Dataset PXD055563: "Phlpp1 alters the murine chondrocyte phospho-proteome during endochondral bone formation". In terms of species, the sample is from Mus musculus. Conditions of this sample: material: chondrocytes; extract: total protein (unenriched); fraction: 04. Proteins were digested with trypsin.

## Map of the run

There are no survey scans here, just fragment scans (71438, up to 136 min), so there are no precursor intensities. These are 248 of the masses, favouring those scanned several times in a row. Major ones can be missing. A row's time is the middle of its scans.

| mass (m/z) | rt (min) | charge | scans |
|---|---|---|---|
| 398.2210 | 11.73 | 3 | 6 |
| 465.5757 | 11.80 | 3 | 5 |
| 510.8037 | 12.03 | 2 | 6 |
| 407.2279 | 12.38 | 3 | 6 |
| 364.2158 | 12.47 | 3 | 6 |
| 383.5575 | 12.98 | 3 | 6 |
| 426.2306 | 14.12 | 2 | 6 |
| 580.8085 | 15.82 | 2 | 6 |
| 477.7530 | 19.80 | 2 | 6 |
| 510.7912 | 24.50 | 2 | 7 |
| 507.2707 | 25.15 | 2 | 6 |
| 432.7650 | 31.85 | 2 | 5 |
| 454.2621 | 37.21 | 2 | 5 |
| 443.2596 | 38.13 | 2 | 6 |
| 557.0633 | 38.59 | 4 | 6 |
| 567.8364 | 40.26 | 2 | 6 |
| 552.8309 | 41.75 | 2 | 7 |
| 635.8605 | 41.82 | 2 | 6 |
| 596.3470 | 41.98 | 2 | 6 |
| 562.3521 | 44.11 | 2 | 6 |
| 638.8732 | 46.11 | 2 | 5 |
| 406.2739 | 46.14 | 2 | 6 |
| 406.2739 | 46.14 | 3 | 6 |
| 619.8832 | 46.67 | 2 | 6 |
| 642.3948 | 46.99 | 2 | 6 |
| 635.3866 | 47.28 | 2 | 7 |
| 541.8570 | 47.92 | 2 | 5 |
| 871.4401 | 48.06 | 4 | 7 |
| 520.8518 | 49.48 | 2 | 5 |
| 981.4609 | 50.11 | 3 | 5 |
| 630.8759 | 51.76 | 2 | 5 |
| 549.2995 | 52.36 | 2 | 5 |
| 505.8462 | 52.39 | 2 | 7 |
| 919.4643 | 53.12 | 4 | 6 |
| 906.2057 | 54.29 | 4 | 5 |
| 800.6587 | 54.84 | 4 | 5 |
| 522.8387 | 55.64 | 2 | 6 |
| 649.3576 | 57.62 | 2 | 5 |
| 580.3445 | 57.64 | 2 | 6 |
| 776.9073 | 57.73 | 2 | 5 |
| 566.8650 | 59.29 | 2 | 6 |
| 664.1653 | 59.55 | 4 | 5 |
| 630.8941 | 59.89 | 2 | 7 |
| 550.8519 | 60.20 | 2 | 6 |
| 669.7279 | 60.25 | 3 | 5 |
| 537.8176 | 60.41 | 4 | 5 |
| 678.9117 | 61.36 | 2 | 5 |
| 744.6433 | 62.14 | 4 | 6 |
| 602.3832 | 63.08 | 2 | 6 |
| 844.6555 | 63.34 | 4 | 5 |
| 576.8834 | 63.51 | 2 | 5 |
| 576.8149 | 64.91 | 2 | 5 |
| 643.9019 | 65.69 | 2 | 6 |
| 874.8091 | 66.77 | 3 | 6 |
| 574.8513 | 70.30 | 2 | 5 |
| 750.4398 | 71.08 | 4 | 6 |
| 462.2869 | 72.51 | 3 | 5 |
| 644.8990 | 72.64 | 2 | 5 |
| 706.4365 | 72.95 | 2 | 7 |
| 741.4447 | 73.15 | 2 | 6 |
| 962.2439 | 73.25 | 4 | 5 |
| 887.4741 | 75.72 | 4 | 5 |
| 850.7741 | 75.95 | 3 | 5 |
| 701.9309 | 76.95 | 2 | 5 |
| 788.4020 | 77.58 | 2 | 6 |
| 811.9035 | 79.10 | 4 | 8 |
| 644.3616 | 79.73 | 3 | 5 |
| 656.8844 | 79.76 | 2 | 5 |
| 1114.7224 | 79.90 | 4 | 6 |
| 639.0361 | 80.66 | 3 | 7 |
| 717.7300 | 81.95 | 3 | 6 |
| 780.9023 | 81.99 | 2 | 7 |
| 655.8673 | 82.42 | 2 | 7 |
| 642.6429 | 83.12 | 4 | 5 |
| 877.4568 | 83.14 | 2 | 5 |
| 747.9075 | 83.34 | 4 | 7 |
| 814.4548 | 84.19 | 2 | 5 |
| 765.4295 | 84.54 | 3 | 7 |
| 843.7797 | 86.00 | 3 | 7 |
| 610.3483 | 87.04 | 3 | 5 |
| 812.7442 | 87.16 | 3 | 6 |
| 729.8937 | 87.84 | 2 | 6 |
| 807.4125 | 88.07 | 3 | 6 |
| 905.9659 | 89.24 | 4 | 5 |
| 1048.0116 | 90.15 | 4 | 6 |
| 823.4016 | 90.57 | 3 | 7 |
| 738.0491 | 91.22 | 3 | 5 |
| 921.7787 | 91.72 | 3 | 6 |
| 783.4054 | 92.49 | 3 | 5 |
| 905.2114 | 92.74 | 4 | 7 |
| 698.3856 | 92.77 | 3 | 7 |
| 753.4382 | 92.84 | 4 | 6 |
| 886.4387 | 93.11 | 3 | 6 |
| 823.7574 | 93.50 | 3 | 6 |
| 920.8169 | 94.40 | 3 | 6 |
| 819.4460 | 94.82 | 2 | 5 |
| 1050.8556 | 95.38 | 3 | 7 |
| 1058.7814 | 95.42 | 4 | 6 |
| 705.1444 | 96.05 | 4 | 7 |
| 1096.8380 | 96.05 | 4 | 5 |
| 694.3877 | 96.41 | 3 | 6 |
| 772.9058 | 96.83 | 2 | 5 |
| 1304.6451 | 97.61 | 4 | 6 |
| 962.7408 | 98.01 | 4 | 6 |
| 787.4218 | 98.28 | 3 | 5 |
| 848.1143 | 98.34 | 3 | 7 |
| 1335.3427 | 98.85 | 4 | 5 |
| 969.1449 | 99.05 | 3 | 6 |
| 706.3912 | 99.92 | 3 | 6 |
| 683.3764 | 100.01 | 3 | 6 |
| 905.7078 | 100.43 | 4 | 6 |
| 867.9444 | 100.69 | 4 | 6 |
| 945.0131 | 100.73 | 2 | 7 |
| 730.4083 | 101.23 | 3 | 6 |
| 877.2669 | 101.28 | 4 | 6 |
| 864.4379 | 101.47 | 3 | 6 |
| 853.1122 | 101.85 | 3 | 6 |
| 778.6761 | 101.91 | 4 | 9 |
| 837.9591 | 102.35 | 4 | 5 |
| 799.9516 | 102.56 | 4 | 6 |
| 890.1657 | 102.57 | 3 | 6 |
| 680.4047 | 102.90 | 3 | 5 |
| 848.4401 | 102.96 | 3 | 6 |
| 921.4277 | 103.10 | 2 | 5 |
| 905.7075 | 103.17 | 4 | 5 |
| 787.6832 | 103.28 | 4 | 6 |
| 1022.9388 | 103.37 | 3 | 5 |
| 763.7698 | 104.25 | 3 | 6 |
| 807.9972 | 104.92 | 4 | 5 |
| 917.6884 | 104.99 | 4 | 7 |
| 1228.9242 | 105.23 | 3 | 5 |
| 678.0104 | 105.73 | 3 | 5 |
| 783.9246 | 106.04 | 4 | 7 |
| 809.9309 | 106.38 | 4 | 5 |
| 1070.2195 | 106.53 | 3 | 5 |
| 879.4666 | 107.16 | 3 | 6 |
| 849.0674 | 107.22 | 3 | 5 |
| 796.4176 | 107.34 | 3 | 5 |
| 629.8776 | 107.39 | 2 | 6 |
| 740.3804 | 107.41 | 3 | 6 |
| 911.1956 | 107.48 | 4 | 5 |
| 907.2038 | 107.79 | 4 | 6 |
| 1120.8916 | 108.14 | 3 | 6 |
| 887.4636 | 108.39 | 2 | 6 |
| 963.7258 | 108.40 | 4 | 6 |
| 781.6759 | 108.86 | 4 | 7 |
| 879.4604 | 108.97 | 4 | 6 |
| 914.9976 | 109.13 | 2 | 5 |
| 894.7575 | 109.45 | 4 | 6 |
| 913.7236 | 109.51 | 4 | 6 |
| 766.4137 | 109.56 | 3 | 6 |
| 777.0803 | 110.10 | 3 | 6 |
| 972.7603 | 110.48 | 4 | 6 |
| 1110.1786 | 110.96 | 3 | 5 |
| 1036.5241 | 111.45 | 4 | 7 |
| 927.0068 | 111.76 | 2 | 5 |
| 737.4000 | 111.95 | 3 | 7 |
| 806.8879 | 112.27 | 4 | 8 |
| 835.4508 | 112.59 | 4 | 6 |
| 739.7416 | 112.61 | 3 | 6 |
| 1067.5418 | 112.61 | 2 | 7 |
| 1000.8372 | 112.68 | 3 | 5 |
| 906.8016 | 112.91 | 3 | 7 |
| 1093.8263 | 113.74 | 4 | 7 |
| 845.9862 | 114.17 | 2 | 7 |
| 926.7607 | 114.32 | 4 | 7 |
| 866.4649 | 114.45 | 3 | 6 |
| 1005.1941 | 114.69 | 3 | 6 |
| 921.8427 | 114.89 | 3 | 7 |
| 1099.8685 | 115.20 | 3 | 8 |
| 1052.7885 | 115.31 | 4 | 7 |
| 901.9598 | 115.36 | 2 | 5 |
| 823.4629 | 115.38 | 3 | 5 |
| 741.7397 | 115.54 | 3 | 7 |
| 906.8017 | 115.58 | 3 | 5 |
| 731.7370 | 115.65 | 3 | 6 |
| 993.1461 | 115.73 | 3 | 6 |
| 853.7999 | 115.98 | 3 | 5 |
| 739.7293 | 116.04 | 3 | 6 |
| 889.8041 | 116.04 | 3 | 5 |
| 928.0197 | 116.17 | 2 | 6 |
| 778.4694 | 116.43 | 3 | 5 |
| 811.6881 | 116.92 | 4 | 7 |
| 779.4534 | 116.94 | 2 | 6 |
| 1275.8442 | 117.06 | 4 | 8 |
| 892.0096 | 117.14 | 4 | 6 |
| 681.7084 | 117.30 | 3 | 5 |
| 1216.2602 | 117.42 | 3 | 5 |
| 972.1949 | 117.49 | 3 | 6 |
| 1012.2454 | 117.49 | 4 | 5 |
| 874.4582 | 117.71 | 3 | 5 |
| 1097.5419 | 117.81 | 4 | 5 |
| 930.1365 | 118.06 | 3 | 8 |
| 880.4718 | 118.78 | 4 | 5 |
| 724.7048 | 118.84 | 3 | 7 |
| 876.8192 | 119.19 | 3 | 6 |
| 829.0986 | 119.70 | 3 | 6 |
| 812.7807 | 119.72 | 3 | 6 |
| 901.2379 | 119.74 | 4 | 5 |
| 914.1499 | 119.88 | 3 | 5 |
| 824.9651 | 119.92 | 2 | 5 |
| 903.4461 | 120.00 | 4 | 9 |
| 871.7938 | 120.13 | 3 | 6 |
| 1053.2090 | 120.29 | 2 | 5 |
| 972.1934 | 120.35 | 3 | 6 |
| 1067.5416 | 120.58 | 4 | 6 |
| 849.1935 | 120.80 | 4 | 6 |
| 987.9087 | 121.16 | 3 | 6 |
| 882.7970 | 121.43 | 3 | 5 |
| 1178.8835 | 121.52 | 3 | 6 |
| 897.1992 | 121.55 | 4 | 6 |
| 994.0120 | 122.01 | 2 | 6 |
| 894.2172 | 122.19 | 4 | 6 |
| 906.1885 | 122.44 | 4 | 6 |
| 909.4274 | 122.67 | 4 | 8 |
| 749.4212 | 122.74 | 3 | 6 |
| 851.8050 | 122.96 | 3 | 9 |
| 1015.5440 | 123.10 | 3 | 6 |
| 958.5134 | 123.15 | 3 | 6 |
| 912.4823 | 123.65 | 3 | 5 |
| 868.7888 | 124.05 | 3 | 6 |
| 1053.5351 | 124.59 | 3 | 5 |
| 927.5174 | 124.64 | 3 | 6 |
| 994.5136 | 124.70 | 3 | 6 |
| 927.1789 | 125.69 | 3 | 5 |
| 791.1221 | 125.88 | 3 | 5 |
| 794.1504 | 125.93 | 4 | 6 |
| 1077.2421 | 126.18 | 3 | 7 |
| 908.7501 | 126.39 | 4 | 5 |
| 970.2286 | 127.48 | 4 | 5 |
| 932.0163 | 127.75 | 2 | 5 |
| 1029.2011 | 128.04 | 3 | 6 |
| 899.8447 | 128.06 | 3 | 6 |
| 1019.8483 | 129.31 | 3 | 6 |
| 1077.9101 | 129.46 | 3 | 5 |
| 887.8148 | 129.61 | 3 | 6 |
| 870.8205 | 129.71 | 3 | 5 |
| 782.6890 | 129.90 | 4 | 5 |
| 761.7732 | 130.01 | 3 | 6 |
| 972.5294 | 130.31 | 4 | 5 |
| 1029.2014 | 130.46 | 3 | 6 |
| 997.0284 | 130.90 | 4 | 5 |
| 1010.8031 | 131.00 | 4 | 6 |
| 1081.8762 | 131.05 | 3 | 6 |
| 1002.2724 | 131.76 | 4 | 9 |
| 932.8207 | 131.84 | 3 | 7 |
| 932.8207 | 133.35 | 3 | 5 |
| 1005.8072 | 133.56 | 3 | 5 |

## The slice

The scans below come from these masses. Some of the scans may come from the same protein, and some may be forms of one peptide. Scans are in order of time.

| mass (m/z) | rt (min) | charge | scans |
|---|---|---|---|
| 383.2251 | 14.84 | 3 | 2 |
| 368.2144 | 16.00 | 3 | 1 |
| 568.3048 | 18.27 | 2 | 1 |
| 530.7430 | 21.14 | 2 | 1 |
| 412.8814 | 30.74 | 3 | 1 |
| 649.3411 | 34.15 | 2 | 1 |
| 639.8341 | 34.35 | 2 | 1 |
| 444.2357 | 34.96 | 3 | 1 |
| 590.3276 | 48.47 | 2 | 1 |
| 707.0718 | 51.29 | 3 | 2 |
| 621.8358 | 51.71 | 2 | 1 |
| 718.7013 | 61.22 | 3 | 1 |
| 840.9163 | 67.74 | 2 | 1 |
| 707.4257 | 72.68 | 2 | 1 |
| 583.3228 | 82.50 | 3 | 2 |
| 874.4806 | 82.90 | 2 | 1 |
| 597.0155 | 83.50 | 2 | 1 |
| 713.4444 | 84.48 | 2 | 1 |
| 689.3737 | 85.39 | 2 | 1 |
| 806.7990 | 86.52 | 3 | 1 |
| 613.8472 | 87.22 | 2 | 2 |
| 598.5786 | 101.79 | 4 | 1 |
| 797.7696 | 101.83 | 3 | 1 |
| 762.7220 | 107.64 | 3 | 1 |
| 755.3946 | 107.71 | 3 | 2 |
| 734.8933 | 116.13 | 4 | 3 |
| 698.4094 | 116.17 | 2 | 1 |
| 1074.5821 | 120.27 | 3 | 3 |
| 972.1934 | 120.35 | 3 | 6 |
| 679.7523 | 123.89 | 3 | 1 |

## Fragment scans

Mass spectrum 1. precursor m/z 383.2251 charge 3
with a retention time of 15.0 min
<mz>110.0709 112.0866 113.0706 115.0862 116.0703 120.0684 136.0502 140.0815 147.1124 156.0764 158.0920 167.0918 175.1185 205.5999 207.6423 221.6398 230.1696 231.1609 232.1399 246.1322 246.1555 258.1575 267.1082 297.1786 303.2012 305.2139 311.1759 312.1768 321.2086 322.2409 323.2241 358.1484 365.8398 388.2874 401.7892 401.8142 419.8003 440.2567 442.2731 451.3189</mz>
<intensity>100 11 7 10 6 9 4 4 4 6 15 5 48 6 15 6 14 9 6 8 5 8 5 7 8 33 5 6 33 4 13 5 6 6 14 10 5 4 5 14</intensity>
Possible identities: none found

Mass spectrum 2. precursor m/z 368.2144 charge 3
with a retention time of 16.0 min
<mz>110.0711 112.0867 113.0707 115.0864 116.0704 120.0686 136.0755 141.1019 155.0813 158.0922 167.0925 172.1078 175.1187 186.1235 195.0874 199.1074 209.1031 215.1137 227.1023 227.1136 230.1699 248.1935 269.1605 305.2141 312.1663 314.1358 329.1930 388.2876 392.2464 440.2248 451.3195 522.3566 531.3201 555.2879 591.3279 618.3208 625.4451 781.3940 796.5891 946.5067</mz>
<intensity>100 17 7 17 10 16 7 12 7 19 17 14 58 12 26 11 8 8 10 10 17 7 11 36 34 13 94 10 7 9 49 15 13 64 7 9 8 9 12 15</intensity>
Possible identities:
#1 [TMTpro]-SRPEPGR 0.95
Source protein: Serine/threonine-protein kinase MRCK alpha (Cdc42bpa, Q3UU96)
What each peak is:
mz,ion
329.1930,y3
555.2879,y5
175.1187,y1
305.2141,tag ion
312.1663,y3-NH3
158.0922,y1-NH3
112.0867,imm(R-NH3)
531.3201,b2-NH3
440.2248,y4-H2O
215.1137,y2-NH3
392.2464,b1

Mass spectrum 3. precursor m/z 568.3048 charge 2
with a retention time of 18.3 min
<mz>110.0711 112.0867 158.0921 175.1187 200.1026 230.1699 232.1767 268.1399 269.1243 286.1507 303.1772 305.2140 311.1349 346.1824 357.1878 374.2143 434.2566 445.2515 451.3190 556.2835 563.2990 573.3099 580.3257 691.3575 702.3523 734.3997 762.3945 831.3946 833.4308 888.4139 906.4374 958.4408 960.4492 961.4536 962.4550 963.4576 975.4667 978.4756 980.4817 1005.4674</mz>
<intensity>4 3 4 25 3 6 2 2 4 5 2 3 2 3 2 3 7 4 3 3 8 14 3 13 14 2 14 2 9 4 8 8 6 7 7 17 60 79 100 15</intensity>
Possible identities:
#1 [TMTpro]-EEQAAQR 0.99
Source protein: Centrosomal protein of 131 kDa (Cep131, Q62036)
What each peak is:
mz,ion
175.1187,y1
762.3945,b4
573.3099,y5
702.3523,y6
691.3575,b3
833.4308,b5
563.2990,b2
434.2566,b1
286.1507,y2-NH3
445.2515,y4
158.0921,y1-NH3
305.2140,tag ion
112.0867,imm(R-NH3)
374.2143,y3
556.2835,y5-NH3
734.3997,a4
303.1772,y2
357.1878,y3-NH3

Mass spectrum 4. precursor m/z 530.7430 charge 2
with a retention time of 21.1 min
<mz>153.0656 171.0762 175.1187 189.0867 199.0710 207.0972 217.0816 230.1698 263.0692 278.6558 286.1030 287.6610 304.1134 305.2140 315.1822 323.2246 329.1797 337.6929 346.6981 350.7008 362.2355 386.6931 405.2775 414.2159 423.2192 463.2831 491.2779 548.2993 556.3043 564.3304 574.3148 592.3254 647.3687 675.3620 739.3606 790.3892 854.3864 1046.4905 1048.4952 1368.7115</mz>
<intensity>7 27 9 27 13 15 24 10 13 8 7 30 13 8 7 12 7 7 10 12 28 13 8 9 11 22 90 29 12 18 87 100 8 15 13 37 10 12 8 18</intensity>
Possible identities:
#1 [TMTpro]-GETM[Oxidation]DTS 0.95
Source protein: RuvB-like 2 (Ruvbl2, Q9WTM5)
What each peak is:
mz,ion
592.3254,b3
491.2779,b2
574.3148,b3-H2O
790.3892,b5-CH4SO
362.2355,b1
189.0867,y2-H2O
217.0816,int(DT)
463.2831,a2
564.3304,a3
207.0972,y2
675.3620,b4-CH4SO
263.0692,int(M[Oxidation]D)
304.1134,y3-H2O
199.0710,int(DT-H2O)
739.3606,b4
854.3864,b5
305.2140,tag ion

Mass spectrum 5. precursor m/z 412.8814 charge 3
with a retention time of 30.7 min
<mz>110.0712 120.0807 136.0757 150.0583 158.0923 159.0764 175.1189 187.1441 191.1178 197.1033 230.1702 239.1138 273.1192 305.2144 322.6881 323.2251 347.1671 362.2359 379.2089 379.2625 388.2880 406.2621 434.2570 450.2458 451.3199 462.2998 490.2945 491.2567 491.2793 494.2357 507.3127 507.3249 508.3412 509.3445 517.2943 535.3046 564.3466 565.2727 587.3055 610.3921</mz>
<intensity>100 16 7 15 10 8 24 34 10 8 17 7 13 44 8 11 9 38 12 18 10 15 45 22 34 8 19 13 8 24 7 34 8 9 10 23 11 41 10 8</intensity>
Possible identities:
#1 [TMTpro]-ETHAFGRD 0.90
Source protein: Ester hydrolase C11orf54 homolog (Q91V76)
What each peak is:
mz,ion
110.0712,imm(H)
434.2570,b1
305.2144,tag ion
565.2727,y5
494.2357,y4
535.3046,b2
120.0807,imm(F)
406.2621,a1
273.1192,y2-NH3
517.2943,b2-H2O
347.1671,y3
507.3127,a2

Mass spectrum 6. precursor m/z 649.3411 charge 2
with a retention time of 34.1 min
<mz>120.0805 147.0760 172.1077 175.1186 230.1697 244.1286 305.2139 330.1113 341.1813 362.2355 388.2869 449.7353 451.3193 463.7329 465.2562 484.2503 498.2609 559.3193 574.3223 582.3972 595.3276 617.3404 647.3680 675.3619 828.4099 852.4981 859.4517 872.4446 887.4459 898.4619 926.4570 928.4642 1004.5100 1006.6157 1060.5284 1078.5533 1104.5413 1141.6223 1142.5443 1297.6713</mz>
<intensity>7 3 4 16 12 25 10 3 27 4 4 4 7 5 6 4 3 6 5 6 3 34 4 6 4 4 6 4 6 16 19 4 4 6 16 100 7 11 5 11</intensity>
Possible identities:
#1 [TMTpro]-GPSEM[Oxidation]STIR 0.90
Source protein: Zinc finger SWIM domain-containing protein 8 (Zswim8, Q3UHH1)
What each peak is:
mz,ion
617.3404,p-CH4SO++
175.1186,y1
1297.6713,p
305.2139,tag ion
559.3193,y5-CH4SO
675.3619,b4
872.4446,y8-CH4SO
362.2355,b1
647.3680,a4

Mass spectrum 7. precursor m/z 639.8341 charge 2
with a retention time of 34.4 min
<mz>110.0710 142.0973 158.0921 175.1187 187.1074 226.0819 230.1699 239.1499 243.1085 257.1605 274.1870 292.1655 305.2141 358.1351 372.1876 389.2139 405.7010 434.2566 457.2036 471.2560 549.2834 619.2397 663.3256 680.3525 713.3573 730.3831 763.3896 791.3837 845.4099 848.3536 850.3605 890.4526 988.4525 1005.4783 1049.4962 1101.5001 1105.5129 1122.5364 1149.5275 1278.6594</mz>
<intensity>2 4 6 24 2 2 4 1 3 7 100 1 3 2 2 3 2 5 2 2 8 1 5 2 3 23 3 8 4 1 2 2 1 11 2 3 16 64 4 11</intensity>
Possible identities:
#1 [TMTpro]-EDNQVDVR 0.99
Source protein: Zinc finger MYND domain-containing protein 11 (Zmynd11, Q8R5C8)
What each peak is:
mz,ion
274.1870,y2
175.1187,y1
730.3831,y6
1005.4783,b6
1278.6594,p
549.2834,b2
791.3837,b4
257.1605,y2-NH3
158.0921,y1-NH3
663.3256,b3
434.2566,b1
845.4099,y7
713.3573,y6-NH3
305.2141,tag ion
763.3896,a4
389.2139,y3
243.1085,int(NQ)
372.1876,y3-NH3
358.1351,int(DNQ)
457.2036,int(DNQV)
890.4526,b5
471.2560,y4-NH3
988.4525,b6-NH3

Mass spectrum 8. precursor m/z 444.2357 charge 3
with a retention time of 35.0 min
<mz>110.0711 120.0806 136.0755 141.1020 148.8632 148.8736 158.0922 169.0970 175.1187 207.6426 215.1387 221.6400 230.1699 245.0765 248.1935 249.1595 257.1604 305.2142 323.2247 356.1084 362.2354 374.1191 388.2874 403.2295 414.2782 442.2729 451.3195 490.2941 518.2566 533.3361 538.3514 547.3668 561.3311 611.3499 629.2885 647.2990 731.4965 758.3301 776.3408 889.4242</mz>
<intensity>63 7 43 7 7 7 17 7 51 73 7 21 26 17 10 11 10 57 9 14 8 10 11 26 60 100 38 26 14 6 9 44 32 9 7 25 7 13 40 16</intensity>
Possible identities:
#1 [TMTpro]-HIEEDEVR 0.99
Source protein: Syntaxin-3 (Stx3, Q64704)
What each peak is:
mz,ion
442.2729,b1
110.0711,imm(H)
414.2782,a1
305.2142,tag ion
175.1187,y1
776.3408,y6
403.2295,y3
647.2990,y5
221.6400,b1++
245.0765,int(ED)
158.0922,y1-NH3
889.4242,y7
518.2566,y4
356.1084,int(EED-H2O)
758.3301,y6-H2O
257.1604,y2-NH3
374.1191,int(EED)
629.2885,y5-H2O

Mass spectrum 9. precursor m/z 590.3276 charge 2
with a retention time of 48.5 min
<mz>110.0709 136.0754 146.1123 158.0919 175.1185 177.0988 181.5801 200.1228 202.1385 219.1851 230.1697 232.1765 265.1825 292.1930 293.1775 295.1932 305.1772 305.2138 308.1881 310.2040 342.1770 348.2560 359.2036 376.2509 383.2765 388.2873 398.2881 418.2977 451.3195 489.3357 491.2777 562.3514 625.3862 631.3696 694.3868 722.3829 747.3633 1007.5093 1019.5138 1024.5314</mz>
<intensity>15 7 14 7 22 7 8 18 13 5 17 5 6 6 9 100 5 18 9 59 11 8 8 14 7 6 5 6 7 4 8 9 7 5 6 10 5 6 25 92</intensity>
Possible identities:
#1 [TMTpro]-SLGC[Carbamidomethyl]VPSR 0.70
#2 another sequence or form 0.30
Source protein: Dystrobrevin beta (Dtnb, O70585), if the peptide is right
What each peak is:
mz,ion
175.1185,y1
305.2138,tag ion
342.1770,y3-NH3
722.3829,b4
562.3514,b3
359.2036,y3
158.0919,y1-NH3
694.3868,a4

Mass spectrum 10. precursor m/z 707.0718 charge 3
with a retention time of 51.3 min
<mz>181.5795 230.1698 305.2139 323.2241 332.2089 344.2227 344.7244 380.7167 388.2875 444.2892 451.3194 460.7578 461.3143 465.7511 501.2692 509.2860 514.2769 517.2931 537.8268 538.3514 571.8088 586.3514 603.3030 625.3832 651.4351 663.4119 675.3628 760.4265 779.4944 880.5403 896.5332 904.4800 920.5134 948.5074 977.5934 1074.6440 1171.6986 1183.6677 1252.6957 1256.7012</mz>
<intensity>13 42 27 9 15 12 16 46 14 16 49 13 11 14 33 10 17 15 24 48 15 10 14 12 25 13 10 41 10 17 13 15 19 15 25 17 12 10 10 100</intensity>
Possible identities:
#1 [TMTpro]-RPSN[Deamidated]STPPPTQLSK[TMTpro] 0.98
Source protein: Serine/threonine-protein phosphatase 2A 56 kDa regulatory subunit (Ppp2r5d, Q99PC9)
What each peak is:
mz,ion
451.3194,y1
538.3514,y2
380.7167,b4++
760.4265,b4
305.2139,tag ion
651.4351,y3
977.5934,y6
537.8268,y7++
920.5134,a6
1074.6440,y7
880.5403,y5
514.2769,b7-H2O++
571.8088,b8++
948.5074,b6
465.7511,b6-H2O++
1171.6986,y8
461.3143,b1
586.3514,y8++
779.4944,y4

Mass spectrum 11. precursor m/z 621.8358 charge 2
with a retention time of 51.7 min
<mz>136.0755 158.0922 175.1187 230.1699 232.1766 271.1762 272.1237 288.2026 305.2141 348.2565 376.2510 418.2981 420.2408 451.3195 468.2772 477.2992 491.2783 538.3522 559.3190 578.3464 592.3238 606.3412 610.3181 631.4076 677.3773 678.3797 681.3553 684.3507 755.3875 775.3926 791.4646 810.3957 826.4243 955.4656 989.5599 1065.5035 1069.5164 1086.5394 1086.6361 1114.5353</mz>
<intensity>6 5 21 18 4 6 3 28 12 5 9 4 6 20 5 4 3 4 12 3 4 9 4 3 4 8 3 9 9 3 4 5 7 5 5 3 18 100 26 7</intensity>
Possible identities:
#1 [TMTpro]-YSEAAELR 0.99
Source protein: PALM2-AKAP2 fusion protein (Pakap, O54931)
What each peak is:
mz,ion
288.2026,y2
175.1187,y1
305.2141,tag ion
559.3190,y5
684.3507,b3
755.3875,b4
826.4243,b5
136.0755,imm(Y)
271.1762,y2-NH3
158.0922,y1-NH3
955.4656,b6
468.2772,b1
272.1237,int(EAA)
775.3926,y7

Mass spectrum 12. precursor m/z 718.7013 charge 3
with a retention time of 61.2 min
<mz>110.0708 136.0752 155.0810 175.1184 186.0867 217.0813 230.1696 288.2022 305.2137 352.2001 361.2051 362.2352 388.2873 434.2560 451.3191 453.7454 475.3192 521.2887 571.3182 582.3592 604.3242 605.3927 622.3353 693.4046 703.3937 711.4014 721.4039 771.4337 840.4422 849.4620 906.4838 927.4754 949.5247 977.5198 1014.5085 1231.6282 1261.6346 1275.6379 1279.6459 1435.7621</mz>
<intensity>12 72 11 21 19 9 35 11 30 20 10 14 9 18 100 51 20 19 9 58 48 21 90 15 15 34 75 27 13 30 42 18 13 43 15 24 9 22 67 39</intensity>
Possible identities:
#1 [TMTpro]-ESTVQGAYSSEEMK[TMTpro] 0.99
Source protein: General transcription factor IIE subunit 1 (Gtf2e1, Q9D0D5)
What each peak is:
mz,ion
451.3191,y1
622.3353,b3
721.4039,b4
136.0752,imm(Y)
582.3592,y2
604.3242,b3-H2O
977.5198,b7
906.4838,b6
711.4014,y3
305.2137,tag ion
849.4620,b5
521.2887,b2
186.0867,int(QG)
434.2560,b1
927.4754,y5
703.3937,b4-H2O
693.4046,a4
1014.5085,y6
840.4422,y4
949.5247,a7
217.0813,int(SE)

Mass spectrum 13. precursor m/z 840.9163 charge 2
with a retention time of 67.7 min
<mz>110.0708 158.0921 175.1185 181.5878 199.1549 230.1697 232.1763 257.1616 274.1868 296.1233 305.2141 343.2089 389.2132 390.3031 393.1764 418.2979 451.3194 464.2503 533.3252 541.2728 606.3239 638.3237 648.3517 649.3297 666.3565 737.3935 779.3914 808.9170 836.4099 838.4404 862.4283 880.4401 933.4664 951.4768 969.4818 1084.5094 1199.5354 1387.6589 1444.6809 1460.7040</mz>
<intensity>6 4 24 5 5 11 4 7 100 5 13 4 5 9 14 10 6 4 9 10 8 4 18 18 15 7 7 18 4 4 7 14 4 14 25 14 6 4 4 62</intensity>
Possible identities:
#1 [TMTpro]-IDDMTAPPM[Oxidation]DVR 0.99
Source protein: Replication protein A 32 kDa subunit (Rpa2, Q62193)
What each peak is:
mz,ion
274.1868,y2
969.4818,y9-CH4SO
175.1185,y1
648.3517,b3
808.9170,p-CH4SO++
666.3565,y6-CH4SO
880.4401,b5
951.4768,b6
1084.5094,y10-CH4SO
305.2141,tag ion
418.2979,b1
533.3252,b2
390.3031,a1
737.3935,y7-CH4SO
779.3914,b4
862.4283,b5-H2O
257.1616,y2-NH3
1199.5354,y11-CH4SO
389.2132,y3
933.4664,b6-H2O
158.0921,y1-NH3
838.4404,y8-CH4SO

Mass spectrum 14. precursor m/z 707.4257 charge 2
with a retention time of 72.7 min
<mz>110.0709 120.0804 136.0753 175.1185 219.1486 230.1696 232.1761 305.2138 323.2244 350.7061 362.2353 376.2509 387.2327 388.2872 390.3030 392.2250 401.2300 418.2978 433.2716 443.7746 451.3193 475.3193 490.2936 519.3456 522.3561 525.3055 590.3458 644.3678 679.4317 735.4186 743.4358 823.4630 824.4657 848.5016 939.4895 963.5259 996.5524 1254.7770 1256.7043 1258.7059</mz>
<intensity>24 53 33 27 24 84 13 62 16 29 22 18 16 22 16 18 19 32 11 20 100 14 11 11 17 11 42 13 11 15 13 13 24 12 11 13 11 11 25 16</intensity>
Possible identities:
#1 [TMTpro]-LTSELDK[TMTpro] 0.95
Source protein: Serine/threonine-protein kinase MRCK alpha (Cdc42bpa, Q3UU96)
What each peak is:
mz,ion
451.3193,y1
305.2138,tag ion
418.2978,b1
390.3030,a1
735.4186,b4
963.5259,b6
848.5016,b5
679.4317,y3
519.3456,b2
996.5524,y6

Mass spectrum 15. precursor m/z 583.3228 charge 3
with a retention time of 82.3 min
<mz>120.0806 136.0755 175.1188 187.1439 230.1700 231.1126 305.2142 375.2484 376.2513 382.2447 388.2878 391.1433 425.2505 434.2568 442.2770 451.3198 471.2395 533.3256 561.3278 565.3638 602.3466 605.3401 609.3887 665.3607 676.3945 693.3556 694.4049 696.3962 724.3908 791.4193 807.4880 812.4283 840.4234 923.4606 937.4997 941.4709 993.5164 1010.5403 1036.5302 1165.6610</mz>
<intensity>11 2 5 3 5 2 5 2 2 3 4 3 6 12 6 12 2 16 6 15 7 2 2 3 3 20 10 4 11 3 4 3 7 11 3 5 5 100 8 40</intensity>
Possible identities:
#1 [TMTpro]-EVC[Carbamidomethyl]FTIENK[TMTpro] 0.99
Source protein: Staphylococcal nuclease domain-containing protein 1 (Snd1, Q78PY7)
What each peak is:
mz,ion
693.3556,b3
533.3256,b2
565.3638,y2
451.3198,y1
434.2568,b1
923.4606,b5-H2O
120.0806,imm(F)
694.4049,y3
840.4234,b4
941.4709,b5
305.2142,tag ion
807.4880,y4
665.3607,a3
812.4283,a4
676.3945,y3-H2O

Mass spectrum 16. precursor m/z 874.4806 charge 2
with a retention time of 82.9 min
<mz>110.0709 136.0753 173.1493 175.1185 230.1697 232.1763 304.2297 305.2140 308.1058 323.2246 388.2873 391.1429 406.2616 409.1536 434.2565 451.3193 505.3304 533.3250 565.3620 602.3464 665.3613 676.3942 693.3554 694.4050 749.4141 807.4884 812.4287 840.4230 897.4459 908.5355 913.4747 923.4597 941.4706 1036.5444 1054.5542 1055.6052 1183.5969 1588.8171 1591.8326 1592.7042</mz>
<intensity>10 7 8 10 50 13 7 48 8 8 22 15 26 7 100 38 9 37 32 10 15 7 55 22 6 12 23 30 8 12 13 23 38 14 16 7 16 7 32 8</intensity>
The same neutral mass as scan 15, in a different charge state. The peaks in common include scan 15's b2, b3, b4, b5, y1, y2, y3 and y4.
Possible identities:
#1 [TMTpro]-EVC[Carbamidomethyl]FTIENK[TMTpro] 0.99
Source protein: Staphylococcal nuclease domain-containing protein 1 (Snd1, Q78PY7)
What each peak is:
mz,ion
434.2565,b1
693.3554,b3
305.2140,tag ion
941.4706,b5
451.3193,y1
533.3250,b2
565.3620,y2
840.4230,b4
406.2616,a1
923.4597,b5-H2O
812.4287,a4
694.4050,y3
1054.5542,b6
1183.5969,b7
665.3613,a3
391.1429,int(C[Carbamidomethyl]FT-H2O)
1036.5444,b6-H2O
913.4747,a5
807.4884,y4
908.5355,y5
505.3304,a2
308.1058,int(C[Carbamidomethyl]F)
409.1536,int(C[Carbamidomethyl]FT)
676.3942,y3-H2O
1055.6052,y6

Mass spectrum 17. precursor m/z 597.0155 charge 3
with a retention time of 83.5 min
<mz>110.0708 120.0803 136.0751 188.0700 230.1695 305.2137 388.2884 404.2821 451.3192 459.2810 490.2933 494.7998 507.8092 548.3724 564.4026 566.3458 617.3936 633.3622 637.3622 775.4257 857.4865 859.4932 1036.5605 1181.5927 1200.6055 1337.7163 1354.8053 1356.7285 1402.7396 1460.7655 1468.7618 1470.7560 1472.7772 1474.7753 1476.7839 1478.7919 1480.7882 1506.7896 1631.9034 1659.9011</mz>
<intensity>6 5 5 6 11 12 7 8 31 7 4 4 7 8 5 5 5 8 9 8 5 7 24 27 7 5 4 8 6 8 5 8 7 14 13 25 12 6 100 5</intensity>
Possible identities: no reliable match

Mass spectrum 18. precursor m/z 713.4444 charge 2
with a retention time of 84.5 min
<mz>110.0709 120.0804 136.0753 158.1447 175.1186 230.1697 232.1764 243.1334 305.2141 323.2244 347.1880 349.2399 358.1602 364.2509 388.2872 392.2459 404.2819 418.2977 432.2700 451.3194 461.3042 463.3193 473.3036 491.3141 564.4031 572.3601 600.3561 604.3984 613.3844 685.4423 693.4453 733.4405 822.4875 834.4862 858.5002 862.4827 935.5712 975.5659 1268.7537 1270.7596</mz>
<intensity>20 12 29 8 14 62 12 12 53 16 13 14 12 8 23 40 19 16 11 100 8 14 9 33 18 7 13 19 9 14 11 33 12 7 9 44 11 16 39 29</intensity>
Possible identities:
#1 [TMTpro]-SVLEEIK[TMTpro] 0.50
#2 [TMTpro]-SVLEELK[TMTpro] 0.50
Source protein: tRNA (32-2'-O)-methyltransferase regulator THADA (Thada, A8C756) (or a close relative)
What each peak is (top candidate):
mz,ion
451.3194,y1
305.2141,tag ion
862.4827,b5
392.2459,b1
491.3141,b2
733.4405,b4
604.3984,b3
564.4031,y2
975.5659,b6
463.3193,a2
243.1334,int(LE)
822.4875,y4
935.5712,y5
693.4453,y3
473.3036,b2-H2O
364.2509,a1
834.4862,a5

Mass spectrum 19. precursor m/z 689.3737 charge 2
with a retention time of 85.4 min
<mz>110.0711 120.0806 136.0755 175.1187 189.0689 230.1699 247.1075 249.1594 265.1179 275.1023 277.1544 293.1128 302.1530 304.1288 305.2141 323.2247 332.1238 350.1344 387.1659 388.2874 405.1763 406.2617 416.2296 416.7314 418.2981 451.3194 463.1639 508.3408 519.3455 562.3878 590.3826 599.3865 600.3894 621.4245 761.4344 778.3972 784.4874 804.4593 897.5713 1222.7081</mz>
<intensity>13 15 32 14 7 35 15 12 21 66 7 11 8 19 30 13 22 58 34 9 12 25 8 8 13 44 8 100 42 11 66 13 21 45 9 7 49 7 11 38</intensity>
Possible identities:
#1 EYGMIYLGK[TMTpro] 0.99
Source protein: Staphylococcal nuclease domain-containing protein 1 (Snd1, Q78PY7)
What each peak is:
mz,ion
508.3408,y2
275.1023,b2-H2O
350.1344,b3
784.4874,y4
621.4245,y3
451.3194,y1
136.0755,imm(Y)
305.2141,tag ion
332.1238,b3-H2O
265.1179,a2
249.1594,int(IY-CO)
897.5713,y5
293.1128,b2
463.1639,b4-H2O
302.1530,int(GMI)
189.0689,int(GM)
277.1544,int(IY)

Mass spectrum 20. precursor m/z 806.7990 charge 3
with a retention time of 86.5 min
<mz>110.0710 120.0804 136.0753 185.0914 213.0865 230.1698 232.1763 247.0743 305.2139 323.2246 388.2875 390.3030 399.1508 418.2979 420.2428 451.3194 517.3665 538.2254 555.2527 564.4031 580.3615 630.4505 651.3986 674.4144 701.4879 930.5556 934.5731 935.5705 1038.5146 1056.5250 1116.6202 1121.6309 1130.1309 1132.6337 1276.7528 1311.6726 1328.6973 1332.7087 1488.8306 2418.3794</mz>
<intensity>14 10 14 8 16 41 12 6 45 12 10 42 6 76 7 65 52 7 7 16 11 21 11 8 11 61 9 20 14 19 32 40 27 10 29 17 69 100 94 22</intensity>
Possible identities:
#1 [TMTpro]-IVLANDPDADRLAVAEK[TMTpro] 0.99
Source protein: Phosphopentomutase (Pgm2, Q7TSV4)
What each peak is:
mz,ion
1488.8306,y11
418.2979,b1
1328.6973,b10
451.3194,y1
930.5556,b6
517.3665,b2
305.2139,tag ion
390.3030,a1
1276.7528,y9
2418.3794,p
630.4505,b3
1311.6726,b10-NH3
213.0865,int(DP)
701.4879,b4
580.3615,y2
651.3986,y3
185.0914,int(DP-CO)
555.2527,int(PDADR)
399.1508,int(DPDA)

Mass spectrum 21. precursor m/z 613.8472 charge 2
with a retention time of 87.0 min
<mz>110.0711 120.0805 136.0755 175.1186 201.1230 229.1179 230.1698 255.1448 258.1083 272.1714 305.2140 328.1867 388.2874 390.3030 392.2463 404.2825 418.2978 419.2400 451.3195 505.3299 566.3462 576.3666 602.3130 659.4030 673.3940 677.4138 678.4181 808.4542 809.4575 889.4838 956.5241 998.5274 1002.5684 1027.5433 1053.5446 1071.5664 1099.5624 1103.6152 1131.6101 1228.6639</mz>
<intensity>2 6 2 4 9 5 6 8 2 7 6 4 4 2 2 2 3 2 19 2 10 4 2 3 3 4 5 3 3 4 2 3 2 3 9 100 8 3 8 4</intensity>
Possible identities:
#1 [TMTpro]-SLATMFPR 0.99
Source protein: UBX domain-containing protein 4 (Ubxn4, Q8VCH8)
What each peak is:
mz,ion
255.1448,y2-NH3
272.1714,y2
305.2140,tag ion
120.0805,imm(F)
175.1186,y1
677.4138,b4
576.3666,b3
659.4030,b4-H2O
808.4542,b5
392.2463,b1
419.2400,y3
505.3299,b2

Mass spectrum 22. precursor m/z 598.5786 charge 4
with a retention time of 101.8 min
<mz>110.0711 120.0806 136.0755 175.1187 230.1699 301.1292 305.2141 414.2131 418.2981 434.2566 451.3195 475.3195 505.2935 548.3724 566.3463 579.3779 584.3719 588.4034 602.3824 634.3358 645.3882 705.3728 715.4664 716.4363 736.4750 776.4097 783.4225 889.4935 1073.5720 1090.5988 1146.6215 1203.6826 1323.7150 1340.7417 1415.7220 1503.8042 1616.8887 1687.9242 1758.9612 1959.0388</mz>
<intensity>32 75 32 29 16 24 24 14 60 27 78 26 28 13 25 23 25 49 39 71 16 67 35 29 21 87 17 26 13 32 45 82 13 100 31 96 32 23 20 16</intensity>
Possible identities:
#1 [TMTpro]-LPSLFNPGDPDAFHQK[TMTpro] 0.99
Source protein: Conserved oligomeric Golgi complex subunit 2 (Cog2, Q921L5)
What each peak is:
mz,ion
451.3195,y1
120.0806,imm(F)
418.2981,b1
1146.6215,y7
602.3824,b3
715.4664,b4
110.0711,imm(H)
1415.7220,y10
716.4363,y3
584.3719,b3-H2O
305.2141,tag ion
579.3779,y2

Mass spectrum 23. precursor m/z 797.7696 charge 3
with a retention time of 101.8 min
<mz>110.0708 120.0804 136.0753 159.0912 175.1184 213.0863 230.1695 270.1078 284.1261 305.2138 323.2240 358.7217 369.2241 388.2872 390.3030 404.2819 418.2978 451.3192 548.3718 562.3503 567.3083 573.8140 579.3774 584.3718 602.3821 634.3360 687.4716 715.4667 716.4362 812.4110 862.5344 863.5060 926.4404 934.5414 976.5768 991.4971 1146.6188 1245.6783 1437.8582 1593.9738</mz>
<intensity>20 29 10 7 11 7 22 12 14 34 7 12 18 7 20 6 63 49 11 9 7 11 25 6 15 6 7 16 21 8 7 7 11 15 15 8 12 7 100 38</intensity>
Same neutral mass as scan 22, in a different charge state and at about the same time. Recurring here: scan 22's b1, b3, b4, y1, y2, y3 and y7.
Possible identities:
#1 [TMTpro]-LPSLFNPGDPDAFHQK[TMTpro] 0.99
Source protein: Conserved oligomeric Golgi complex subunit 2 (Cog2, Q921L5)
What each peak is:
mz,ion
418.2978,b1
451.3192,y1
305.2138,tag ion
120.0804,imm(F)
579.3774,y2
716.4362,y3
390.3030,a1
110.0708,imm(H)
715.4667,b4
976.5768,b6
602.3821,b3
934.5414,y5
284.1261,int(PDA)
1146.6188,y7
358.7217,y3++
270.1078,int(PGD)
573.8140,y7++
562.3503,y2-NH3
213.0863,int(DP)
687.4716,a4
1245.6783,b9
863.5060,y4
862.5344,b5
584.3718,b3-H2O

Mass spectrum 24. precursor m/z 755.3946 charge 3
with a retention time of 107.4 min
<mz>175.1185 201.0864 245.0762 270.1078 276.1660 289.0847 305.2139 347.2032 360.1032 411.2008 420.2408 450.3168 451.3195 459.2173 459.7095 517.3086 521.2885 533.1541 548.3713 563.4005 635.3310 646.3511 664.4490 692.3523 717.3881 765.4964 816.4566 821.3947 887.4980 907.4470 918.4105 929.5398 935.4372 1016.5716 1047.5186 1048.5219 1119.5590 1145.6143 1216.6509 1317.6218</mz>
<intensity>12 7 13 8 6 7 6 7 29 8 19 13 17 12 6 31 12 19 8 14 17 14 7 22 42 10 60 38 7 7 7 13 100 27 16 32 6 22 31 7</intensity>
Possible identities:
#1 [TMTpro]-DTNGENIAESLVAEGLATR 0.99
Source protein: Staphylococcal nuclease domain-containing protein 1 (Snd1, Q78PY7)
What each peak is:
mz,ion
935.4372,b6
816.4566,y8
717.3881,y7
821.3947,b5
1048.5219,b7
1216.6509,y12
517.3086,y5
1016.5716,y10
692.3523,b4
1145.6143,y11
420.2408,b1
635.3310,b3
646.3511,y6
929.5398,y9
175.1185,y1
521.2885,b2
201.0864,int(AE)
1317.6218,b10-H2O
918.4105,b6-NH3
347.2032,y3
907.4470,a6
305.2139,tag ion
1119.5590,b8
276.1660,y2

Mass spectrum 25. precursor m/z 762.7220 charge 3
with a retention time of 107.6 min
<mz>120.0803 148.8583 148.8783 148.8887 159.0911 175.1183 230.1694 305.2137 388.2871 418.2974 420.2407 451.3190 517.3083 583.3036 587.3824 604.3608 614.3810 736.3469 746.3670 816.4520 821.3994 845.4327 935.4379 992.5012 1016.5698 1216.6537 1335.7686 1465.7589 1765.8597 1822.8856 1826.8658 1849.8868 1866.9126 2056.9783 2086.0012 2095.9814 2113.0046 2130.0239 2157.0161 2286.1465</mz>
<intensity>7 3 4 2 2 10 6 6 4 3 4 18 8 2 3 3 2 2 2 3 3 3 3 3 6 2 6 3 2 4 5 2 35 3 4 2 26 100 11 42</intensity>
Compared with scan 24, the neutral mass is about 21.98 Da heavier. Recurring here: scan 24's b1, b5, b6, y1, y5, y8 and y10.
Possible identities:
#1 [TMTpro]-DTNGENIAESLVAEGLATR with a sodium ion in place of a proton (+21.982 Da); the site is not settled 0.90
Source protein: Staphylococcal nuclease domain-containing protein 1 (Snd1, Q78PY7)
What each peak is:
mz,ion
2286.1465,p
1866.9126,y18
175.1183,y1
517.3083,y5
305.2137,tag ion
1016.5698,y10
1826.8658,b15
420.2407,b1
821.3994,b5
1465.7589,y14
816.4520,y8
935.4379,b6
1765.8597,y17
1849.8868,y18-NH3

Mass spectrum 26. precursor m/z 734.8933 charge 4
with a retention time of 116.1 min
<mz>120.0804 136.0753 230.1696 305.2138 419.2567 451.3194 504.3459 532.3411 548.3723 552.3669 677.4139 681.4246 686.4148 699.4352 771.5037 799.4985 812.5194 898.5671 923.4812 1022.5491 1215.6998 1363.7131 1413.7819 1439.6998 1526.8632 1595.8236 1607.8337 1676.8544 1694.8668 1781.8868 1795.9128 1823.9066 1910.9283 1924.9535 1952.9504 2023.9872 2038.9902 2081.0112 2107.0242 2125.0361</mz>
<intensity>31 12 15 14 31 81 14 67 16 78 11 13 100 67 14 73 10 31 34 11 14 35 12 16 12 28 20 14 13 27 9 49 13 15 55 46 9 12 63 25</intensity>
Possible identities:
#1 [TMTpro]-NLPGLVQEGEPFSEEATLFTK[TMTpro], carrying a sodium ion in place of a proton (+21.982 Da) at an undetermined site 0.90
Source protein: Staphylococcal nuclease domain-containing protein 1 (Snd1, Q78PY7)
What each peak is:
mz,ion
686.4148,b4
451.3194,y1
552.3669,y2
799.4985,b5
699.4352,y3
532.3411,b2
2107.0242,b17-H2O
1952.9504,b15
1823.9066,b14
2023.9872,b16
1363.7131,b10
419.2567,b1
120.0804,imm(F)
898.5671,b6
1781.8868,y13
2125.0361,b17
1607.8337,b12
1924.9535,a15
305.2138,tag ion
771.5037,a5
1676.8544,b13-H2O
504.3459,a2
681.4246,y3-H2O
1910.9283,y14
1694.8668,b13
812.5194,y4
2038.9902,y15
1795.9128,a14

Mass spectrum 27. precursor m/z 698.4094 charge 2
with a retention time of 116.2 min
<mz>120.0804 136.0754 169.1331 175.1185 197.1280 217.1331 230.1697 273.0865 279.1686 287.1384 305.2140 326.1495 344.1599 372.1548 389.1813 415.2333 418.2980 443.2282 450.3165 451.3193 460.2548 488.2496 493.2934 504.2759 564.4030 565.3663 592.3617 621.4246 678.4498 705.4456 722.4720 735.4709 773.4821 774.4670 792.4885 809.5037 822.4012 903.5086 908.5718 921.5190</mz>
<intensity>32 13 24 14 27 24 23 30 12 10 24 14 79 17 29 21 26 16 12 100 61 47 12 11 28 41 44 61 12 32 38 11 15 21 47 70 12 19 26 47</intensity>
Possible identities:
#1 [TMTpro]-STVLSEPVLF 0.99
Source protein: Oxaloacetate tautomerase FAHD1, mitochondrial (Fahd1, Q8R0F8)
What each peak is:
mz,ion
921.5190,b6
592.3617,b3
120.0804,imm(F)
705.4456,b4
305.2140,tag ion
774.4670,b5-H2O
903.5086,y8
493.2934,b2
279.1686,y2

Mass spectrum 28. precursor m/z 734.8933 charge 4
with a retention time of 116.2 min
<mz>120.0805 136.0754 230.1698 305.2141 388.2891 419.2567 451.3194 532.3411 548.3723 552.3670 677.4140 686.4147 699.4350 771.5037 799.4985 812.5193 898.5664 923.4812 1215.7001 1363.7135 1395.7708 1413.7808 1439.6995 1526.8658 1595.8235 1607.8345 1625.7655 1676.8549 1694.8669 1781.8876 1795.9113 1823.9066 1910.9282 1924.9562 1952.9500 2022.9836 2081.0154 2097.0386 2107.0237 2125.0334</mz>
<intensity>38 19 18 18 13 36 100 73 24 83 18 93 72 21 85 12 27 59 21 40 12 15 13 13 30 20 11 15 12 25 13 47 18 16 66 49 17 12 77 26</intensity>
The same precursor as scan 26 and at about the same time. The peaks in common include scan 26's b15, b17, y1, y2, y3, y4, y13 and y14.
Possible identities:
#1 [TMTpro]-NLPGLVQEGEPFSEEATLFTK[TMTpro] with a sodium ion in place of a proton (+21.982 Da) (unlocalised) 0.90
Source protein: Staphylococcal nuclease domain-containing protein 1 (Snd1, Q78PY7)
What each peak is:
mz,ion
451.3194,y1
686.4147,b4
799.4985,b5
552.3670,y2
2107.0237,b17-H2O
532.3411,b2
699.4350,y3
1952.9500,b15
1823.9066,b14
1363.7135,b10
120.0805,imm(F)
419.2567,b1
898.5664,b6
2125.0334,b17
1781.8876,y13
771.5037,a5
1607.8345,b12
305.2141,tag ion
1910.9282,y14
1924.9562,a15
1676.8549,b13-H2O
1795.9113,a14
1694.8669,b13
812.5193,y4
2097.0386,a17

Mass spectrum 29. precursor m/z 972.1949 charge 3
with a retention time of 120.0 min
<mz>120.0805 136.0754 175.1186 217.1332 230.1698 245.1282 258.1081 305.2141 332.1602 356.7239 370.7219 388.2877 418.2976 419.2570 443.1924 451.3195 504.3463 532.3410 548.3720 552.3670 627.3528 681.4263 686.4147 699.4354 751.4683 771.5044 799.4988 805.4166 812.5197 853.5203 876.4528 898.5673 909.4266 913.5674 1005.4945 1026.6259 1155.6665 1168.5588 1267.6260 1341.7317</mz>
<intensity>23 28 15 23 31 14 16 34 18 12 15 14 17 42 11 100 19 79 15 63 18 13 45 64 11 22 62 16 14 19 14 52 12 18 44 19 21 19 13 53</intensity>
Against scan 26, this peptide measures about 21.98 Da lighter. The peaks in common include scan 26's b2, b4, b5, b6, y1, y2, y3 and y4. Shifted by that mass: scan 26's b10 to 1341.7317.
Possible identities:
#1 [TMTpro]-NLPGLVQEGEPFSEEATLFTK[TMTpro] 0.99
Source protein: Staphylococcal nuclease domain-containing protein 1 (Snd1, Q78PY7)
What each peak is:
mz,ion
451.3195,y1
532.3410,b2
699.4354,y3
552.3670,y2
799.4988,b5
1341.7317,b10
898.5673,b6
686.4147,b4
419.2570,b1
305.2141,tag ion
120.0805,imm(F)
217.1332,int(PF-CO)
771.5044,a5
1155.6665,b8
504.3463,a2
1026.6259,b7
913.5674,y5
332.1602,int(PFS)
258.1081,int(QE)
812.5197,y4
245.1282,int(PF)
681.4263,y3-H2O

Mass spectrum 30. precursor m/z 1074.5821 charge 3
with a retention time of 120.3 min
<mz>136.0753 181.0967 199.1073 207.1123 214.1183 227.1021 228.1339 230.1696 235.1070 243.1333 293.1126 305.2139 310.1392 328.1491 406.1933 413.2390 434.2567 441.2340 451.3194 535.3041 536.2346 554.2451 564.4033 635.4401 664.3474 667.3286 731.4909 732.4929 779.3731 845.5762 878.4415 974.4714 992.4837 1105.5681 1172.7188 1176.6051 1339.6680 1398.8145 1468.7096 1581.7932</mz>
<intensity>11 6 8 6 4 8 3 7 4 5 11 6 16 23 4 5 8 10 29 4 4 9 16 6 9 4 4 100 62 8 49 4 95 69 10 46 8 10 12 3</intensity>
Possible identities:
#1 [TMTpro]-ETEDVNLAYEILEPEPTEIPALK[TMTpro] 0.99
Source protein: General transcription factor IIE subunit 1 (Gtf2e1, Q9D0D5)
What each peak is:
mz,ion
732.4929,y4
992.4837,b6
1105.5681,b7
779.3731,b4
878.4415,b5
1176.6051,b8
451.3194,y1
328.1491,int(EPT)
564.4033,y2
310.1392,int(EPT-H2O)
1468.7096,b10
136.0753,imm(Y)
293.1126,int(YE)
441.2340,int(PTEI)
1172.7188,y8
1398.8145,y10
664.3474,b3
554.2451,int(PEPTE)
199.1073,int(PT)
845.5762,y5
227.1021,int(EP)
434.2567,b1
1339.6680,b9
635.4401,y3
181.0967,int(PT-H2O)
207.1123,int(AY-CO)
305.2139,tag ion
243.1333,int(EI)
667.3286,int(PEPTEI)
406.1933,int(YEI)
974.4714,b6-H2O
235.1070,int(AY)
214.1183,int(VN)
535.3041,b2
228.1339,int(NL)
1581.7932,b11

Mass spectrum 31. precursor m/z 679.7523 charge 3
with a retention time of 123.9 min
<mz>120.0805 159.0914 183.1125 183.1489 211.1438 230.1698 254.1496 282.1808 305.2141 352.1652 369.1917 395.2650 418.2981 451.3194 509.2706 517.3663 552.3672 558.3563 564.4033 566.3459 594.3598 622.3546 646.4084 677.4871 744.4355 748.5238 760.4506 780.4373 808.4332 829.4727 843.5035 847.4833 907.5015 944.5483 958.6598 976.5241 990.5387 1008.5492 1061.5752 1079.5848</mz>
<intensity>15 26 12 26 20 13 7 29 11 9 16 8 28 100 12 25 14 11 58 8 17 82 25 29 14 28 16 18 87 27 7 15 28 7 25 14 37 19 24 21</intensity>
Possible identities:
#1 [TMTpro]-M[Oxidation]GLWVTAPIALLK[TMTpro] 0.99
Source protein: CDP-diacylglycerol--inositol 3-phosphatidyltransferase (Cdipt, Q8VDP6)
What each peak is:
mz,ion
451.3194,y1
808.4332,b4
622.3546,b3
564.4033,y2
990.5387,b6-H2O
677.4871,y3
282.1808,int(API)
748.5238,y4
907.5015,b5
159.0914,imm(W)
183.1489,int(PI-CO)
958.6598,y6
1061.5752,b7-H2O
1079.5848,b7
211.1438,int(PI)
1008.5492,b6
780.4373,a4
594.3598,a3
744.4355,b4-CH4SO
509.2706,b2
305.2141,tag ion
558.3563,b3-CH4SO
395.2650,int(PIAL)
843.5035,b5-CH4SO
944.5483,b6-CH4SO

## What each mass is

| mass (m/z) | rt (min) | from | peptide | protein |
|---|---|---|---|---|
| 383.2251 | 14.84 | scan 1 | unknown | - |
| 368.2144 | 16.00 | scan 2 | [TMTpro]-SRPEPGR | Cdc42bpa |
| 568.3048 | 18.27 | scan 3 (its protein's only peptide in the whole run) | [TMTpro]-EEQAAQR | Cep131 (rests on one peptide) |
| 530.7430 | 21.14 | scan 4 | [TMTpro]-GETM[Oxidation]DTS | Ruvbl2 |
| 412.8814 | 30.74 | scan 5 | [TMTpro]-ETHAFGRD | Ester hydrolase C11orf54 homolog (Q91V76) |
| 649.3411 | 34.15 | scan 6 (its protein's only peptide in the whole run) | [TMTpro]-GPSEM[Oxidation]STIR | Zswim8 (rests on one peptide) |
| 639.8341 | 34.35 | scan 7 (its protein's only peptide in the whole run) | [TMTpro]-EDNQVDVR | Zmynd11 (rests on one peptide) |
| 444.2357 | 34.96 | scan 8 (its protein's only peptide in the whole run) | [TMTpro]-HIEEDEVR | Stx3 (rests on one peptide) |
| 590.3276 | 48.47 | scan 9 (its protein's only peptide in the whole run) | [TMTpro]-SLGC[Carbamidomethyl]VPSR (uncertain) | Dtnb, if the peptide is right (rests on one peptide) |
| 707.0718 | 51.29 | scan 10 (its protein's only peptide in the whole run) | [TMTpro]-RPSN[Deamidated]STPPPTQLSK[TMTpro] | Ppp2r5d (rests on one peptide) |
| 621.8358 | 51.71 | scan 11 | [TMTpro]-YSEAAELR | Pakap |
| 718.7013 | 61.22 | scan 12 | [TMTpro]-ESTVQGAYSSEEMK[TMTpro] | Gtf2e1 |
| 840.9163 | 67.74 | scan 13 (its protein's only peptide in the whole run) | [TMTpro]-IDDMTAPPM[Oxidation]DVR | Rpa2 (rests on one peptide) |
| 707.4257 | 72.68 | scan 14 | [TMTpro]-LTSELDK[TMTpro] | Cdc42bpa |
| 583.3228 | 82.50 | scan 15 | [TMTpro]-EVC[Carbamidomethyl]FTIENK[TMTpro] | Snd1 |
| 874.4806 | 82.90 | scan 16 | [TMTpro]-EVC[Carbamidomethyl]FTIENK[TMTpro] | Snd1 |
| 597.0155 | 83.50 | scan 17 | unknown | - |
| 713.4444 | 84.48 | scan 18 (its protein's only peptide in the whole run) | [TMTpro]-SVLEEIK[TMTpro] (I or L uncertain) | Thada (or a close relative) (rests on one peptide) |
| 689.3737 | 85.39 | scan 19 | EYGMIYLGK[TMTpro] | Snd1 |
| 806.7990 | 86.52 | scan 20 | [TMTpro]-IVLANDPDADRLAVAEK[TMTpro] | Pgm2 |
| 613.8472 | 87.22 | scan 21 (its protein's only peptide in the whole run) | [TMTpro]-SLATMFPR | Ubxn4 (rests on one peptide) |
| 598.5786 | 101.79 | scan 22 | [TMTpro]-LPSLFNPGDPDAFHQK[TMTpro] | Cog2 |
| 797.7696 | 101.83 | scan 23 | [TMTpro]-LPSLFNPGDPDAFHQK[TMTpro] | Cog2 |
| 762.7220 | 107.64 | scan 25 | [TMTpro]-DTNGENIAESLVAEGLATR with a sodium ion in place of a proton (+21.982 Da) (unlocalised) | Snd1 |
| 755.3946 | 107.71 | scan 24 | [TMTpro]-DTNGENIAESLVAEGLATR | Snd1 |
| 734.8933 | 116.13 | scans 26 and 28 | [TMTpro]-NLPGLVQEGEPFSEEATLFTK[TMTpro] with a sodium ion in place of a proton (+21.982 Da); the site is not settled | Snd1 |
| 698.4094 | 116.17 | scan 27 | [TMTpro]-STVLSEPVLF | Fahd1 |
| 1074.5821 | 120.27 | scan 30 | [TMTpro]-ETEDVNLAYEILEPEPTEIPALK[TMTpro] | Gtf2e1 |
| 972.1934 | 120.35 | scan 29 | [TMTpro]-NLPGLVQEGEPFSEEATLFTK[TMTpro] | Snd1 |
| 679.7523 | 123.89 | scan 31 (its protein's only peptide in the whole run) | [TMTpro]-M[Oxidation]GLWVTAPIALLK[TMTpro] | Cdipt (rests on one peptide) |

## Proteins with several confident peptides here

- Scans 2 and 14: 2 peptides of Serine/threonine-protein kinase MRCK alpha (Cdc42bpa, Q3UU96). These scans cover residues 779-785 and 1607-1613 of its 1719 residues.
- Scans 12 and 30: 2 peptides of General transcription factor IIE subunit 1 (Gtf2e1, Q9D0D5). These scans cover residues 193-215 and 283-296 of its 440 residues.
- Scans 15, 16, 19, 24, 25, 26, 28 and 29: 4 peptides of Staphylococcal nuclease domain-containing protein 1 (Snd1, Q78PY7). These scans cover residues 94-102, 108-135 and 566-586 of its 910 residues.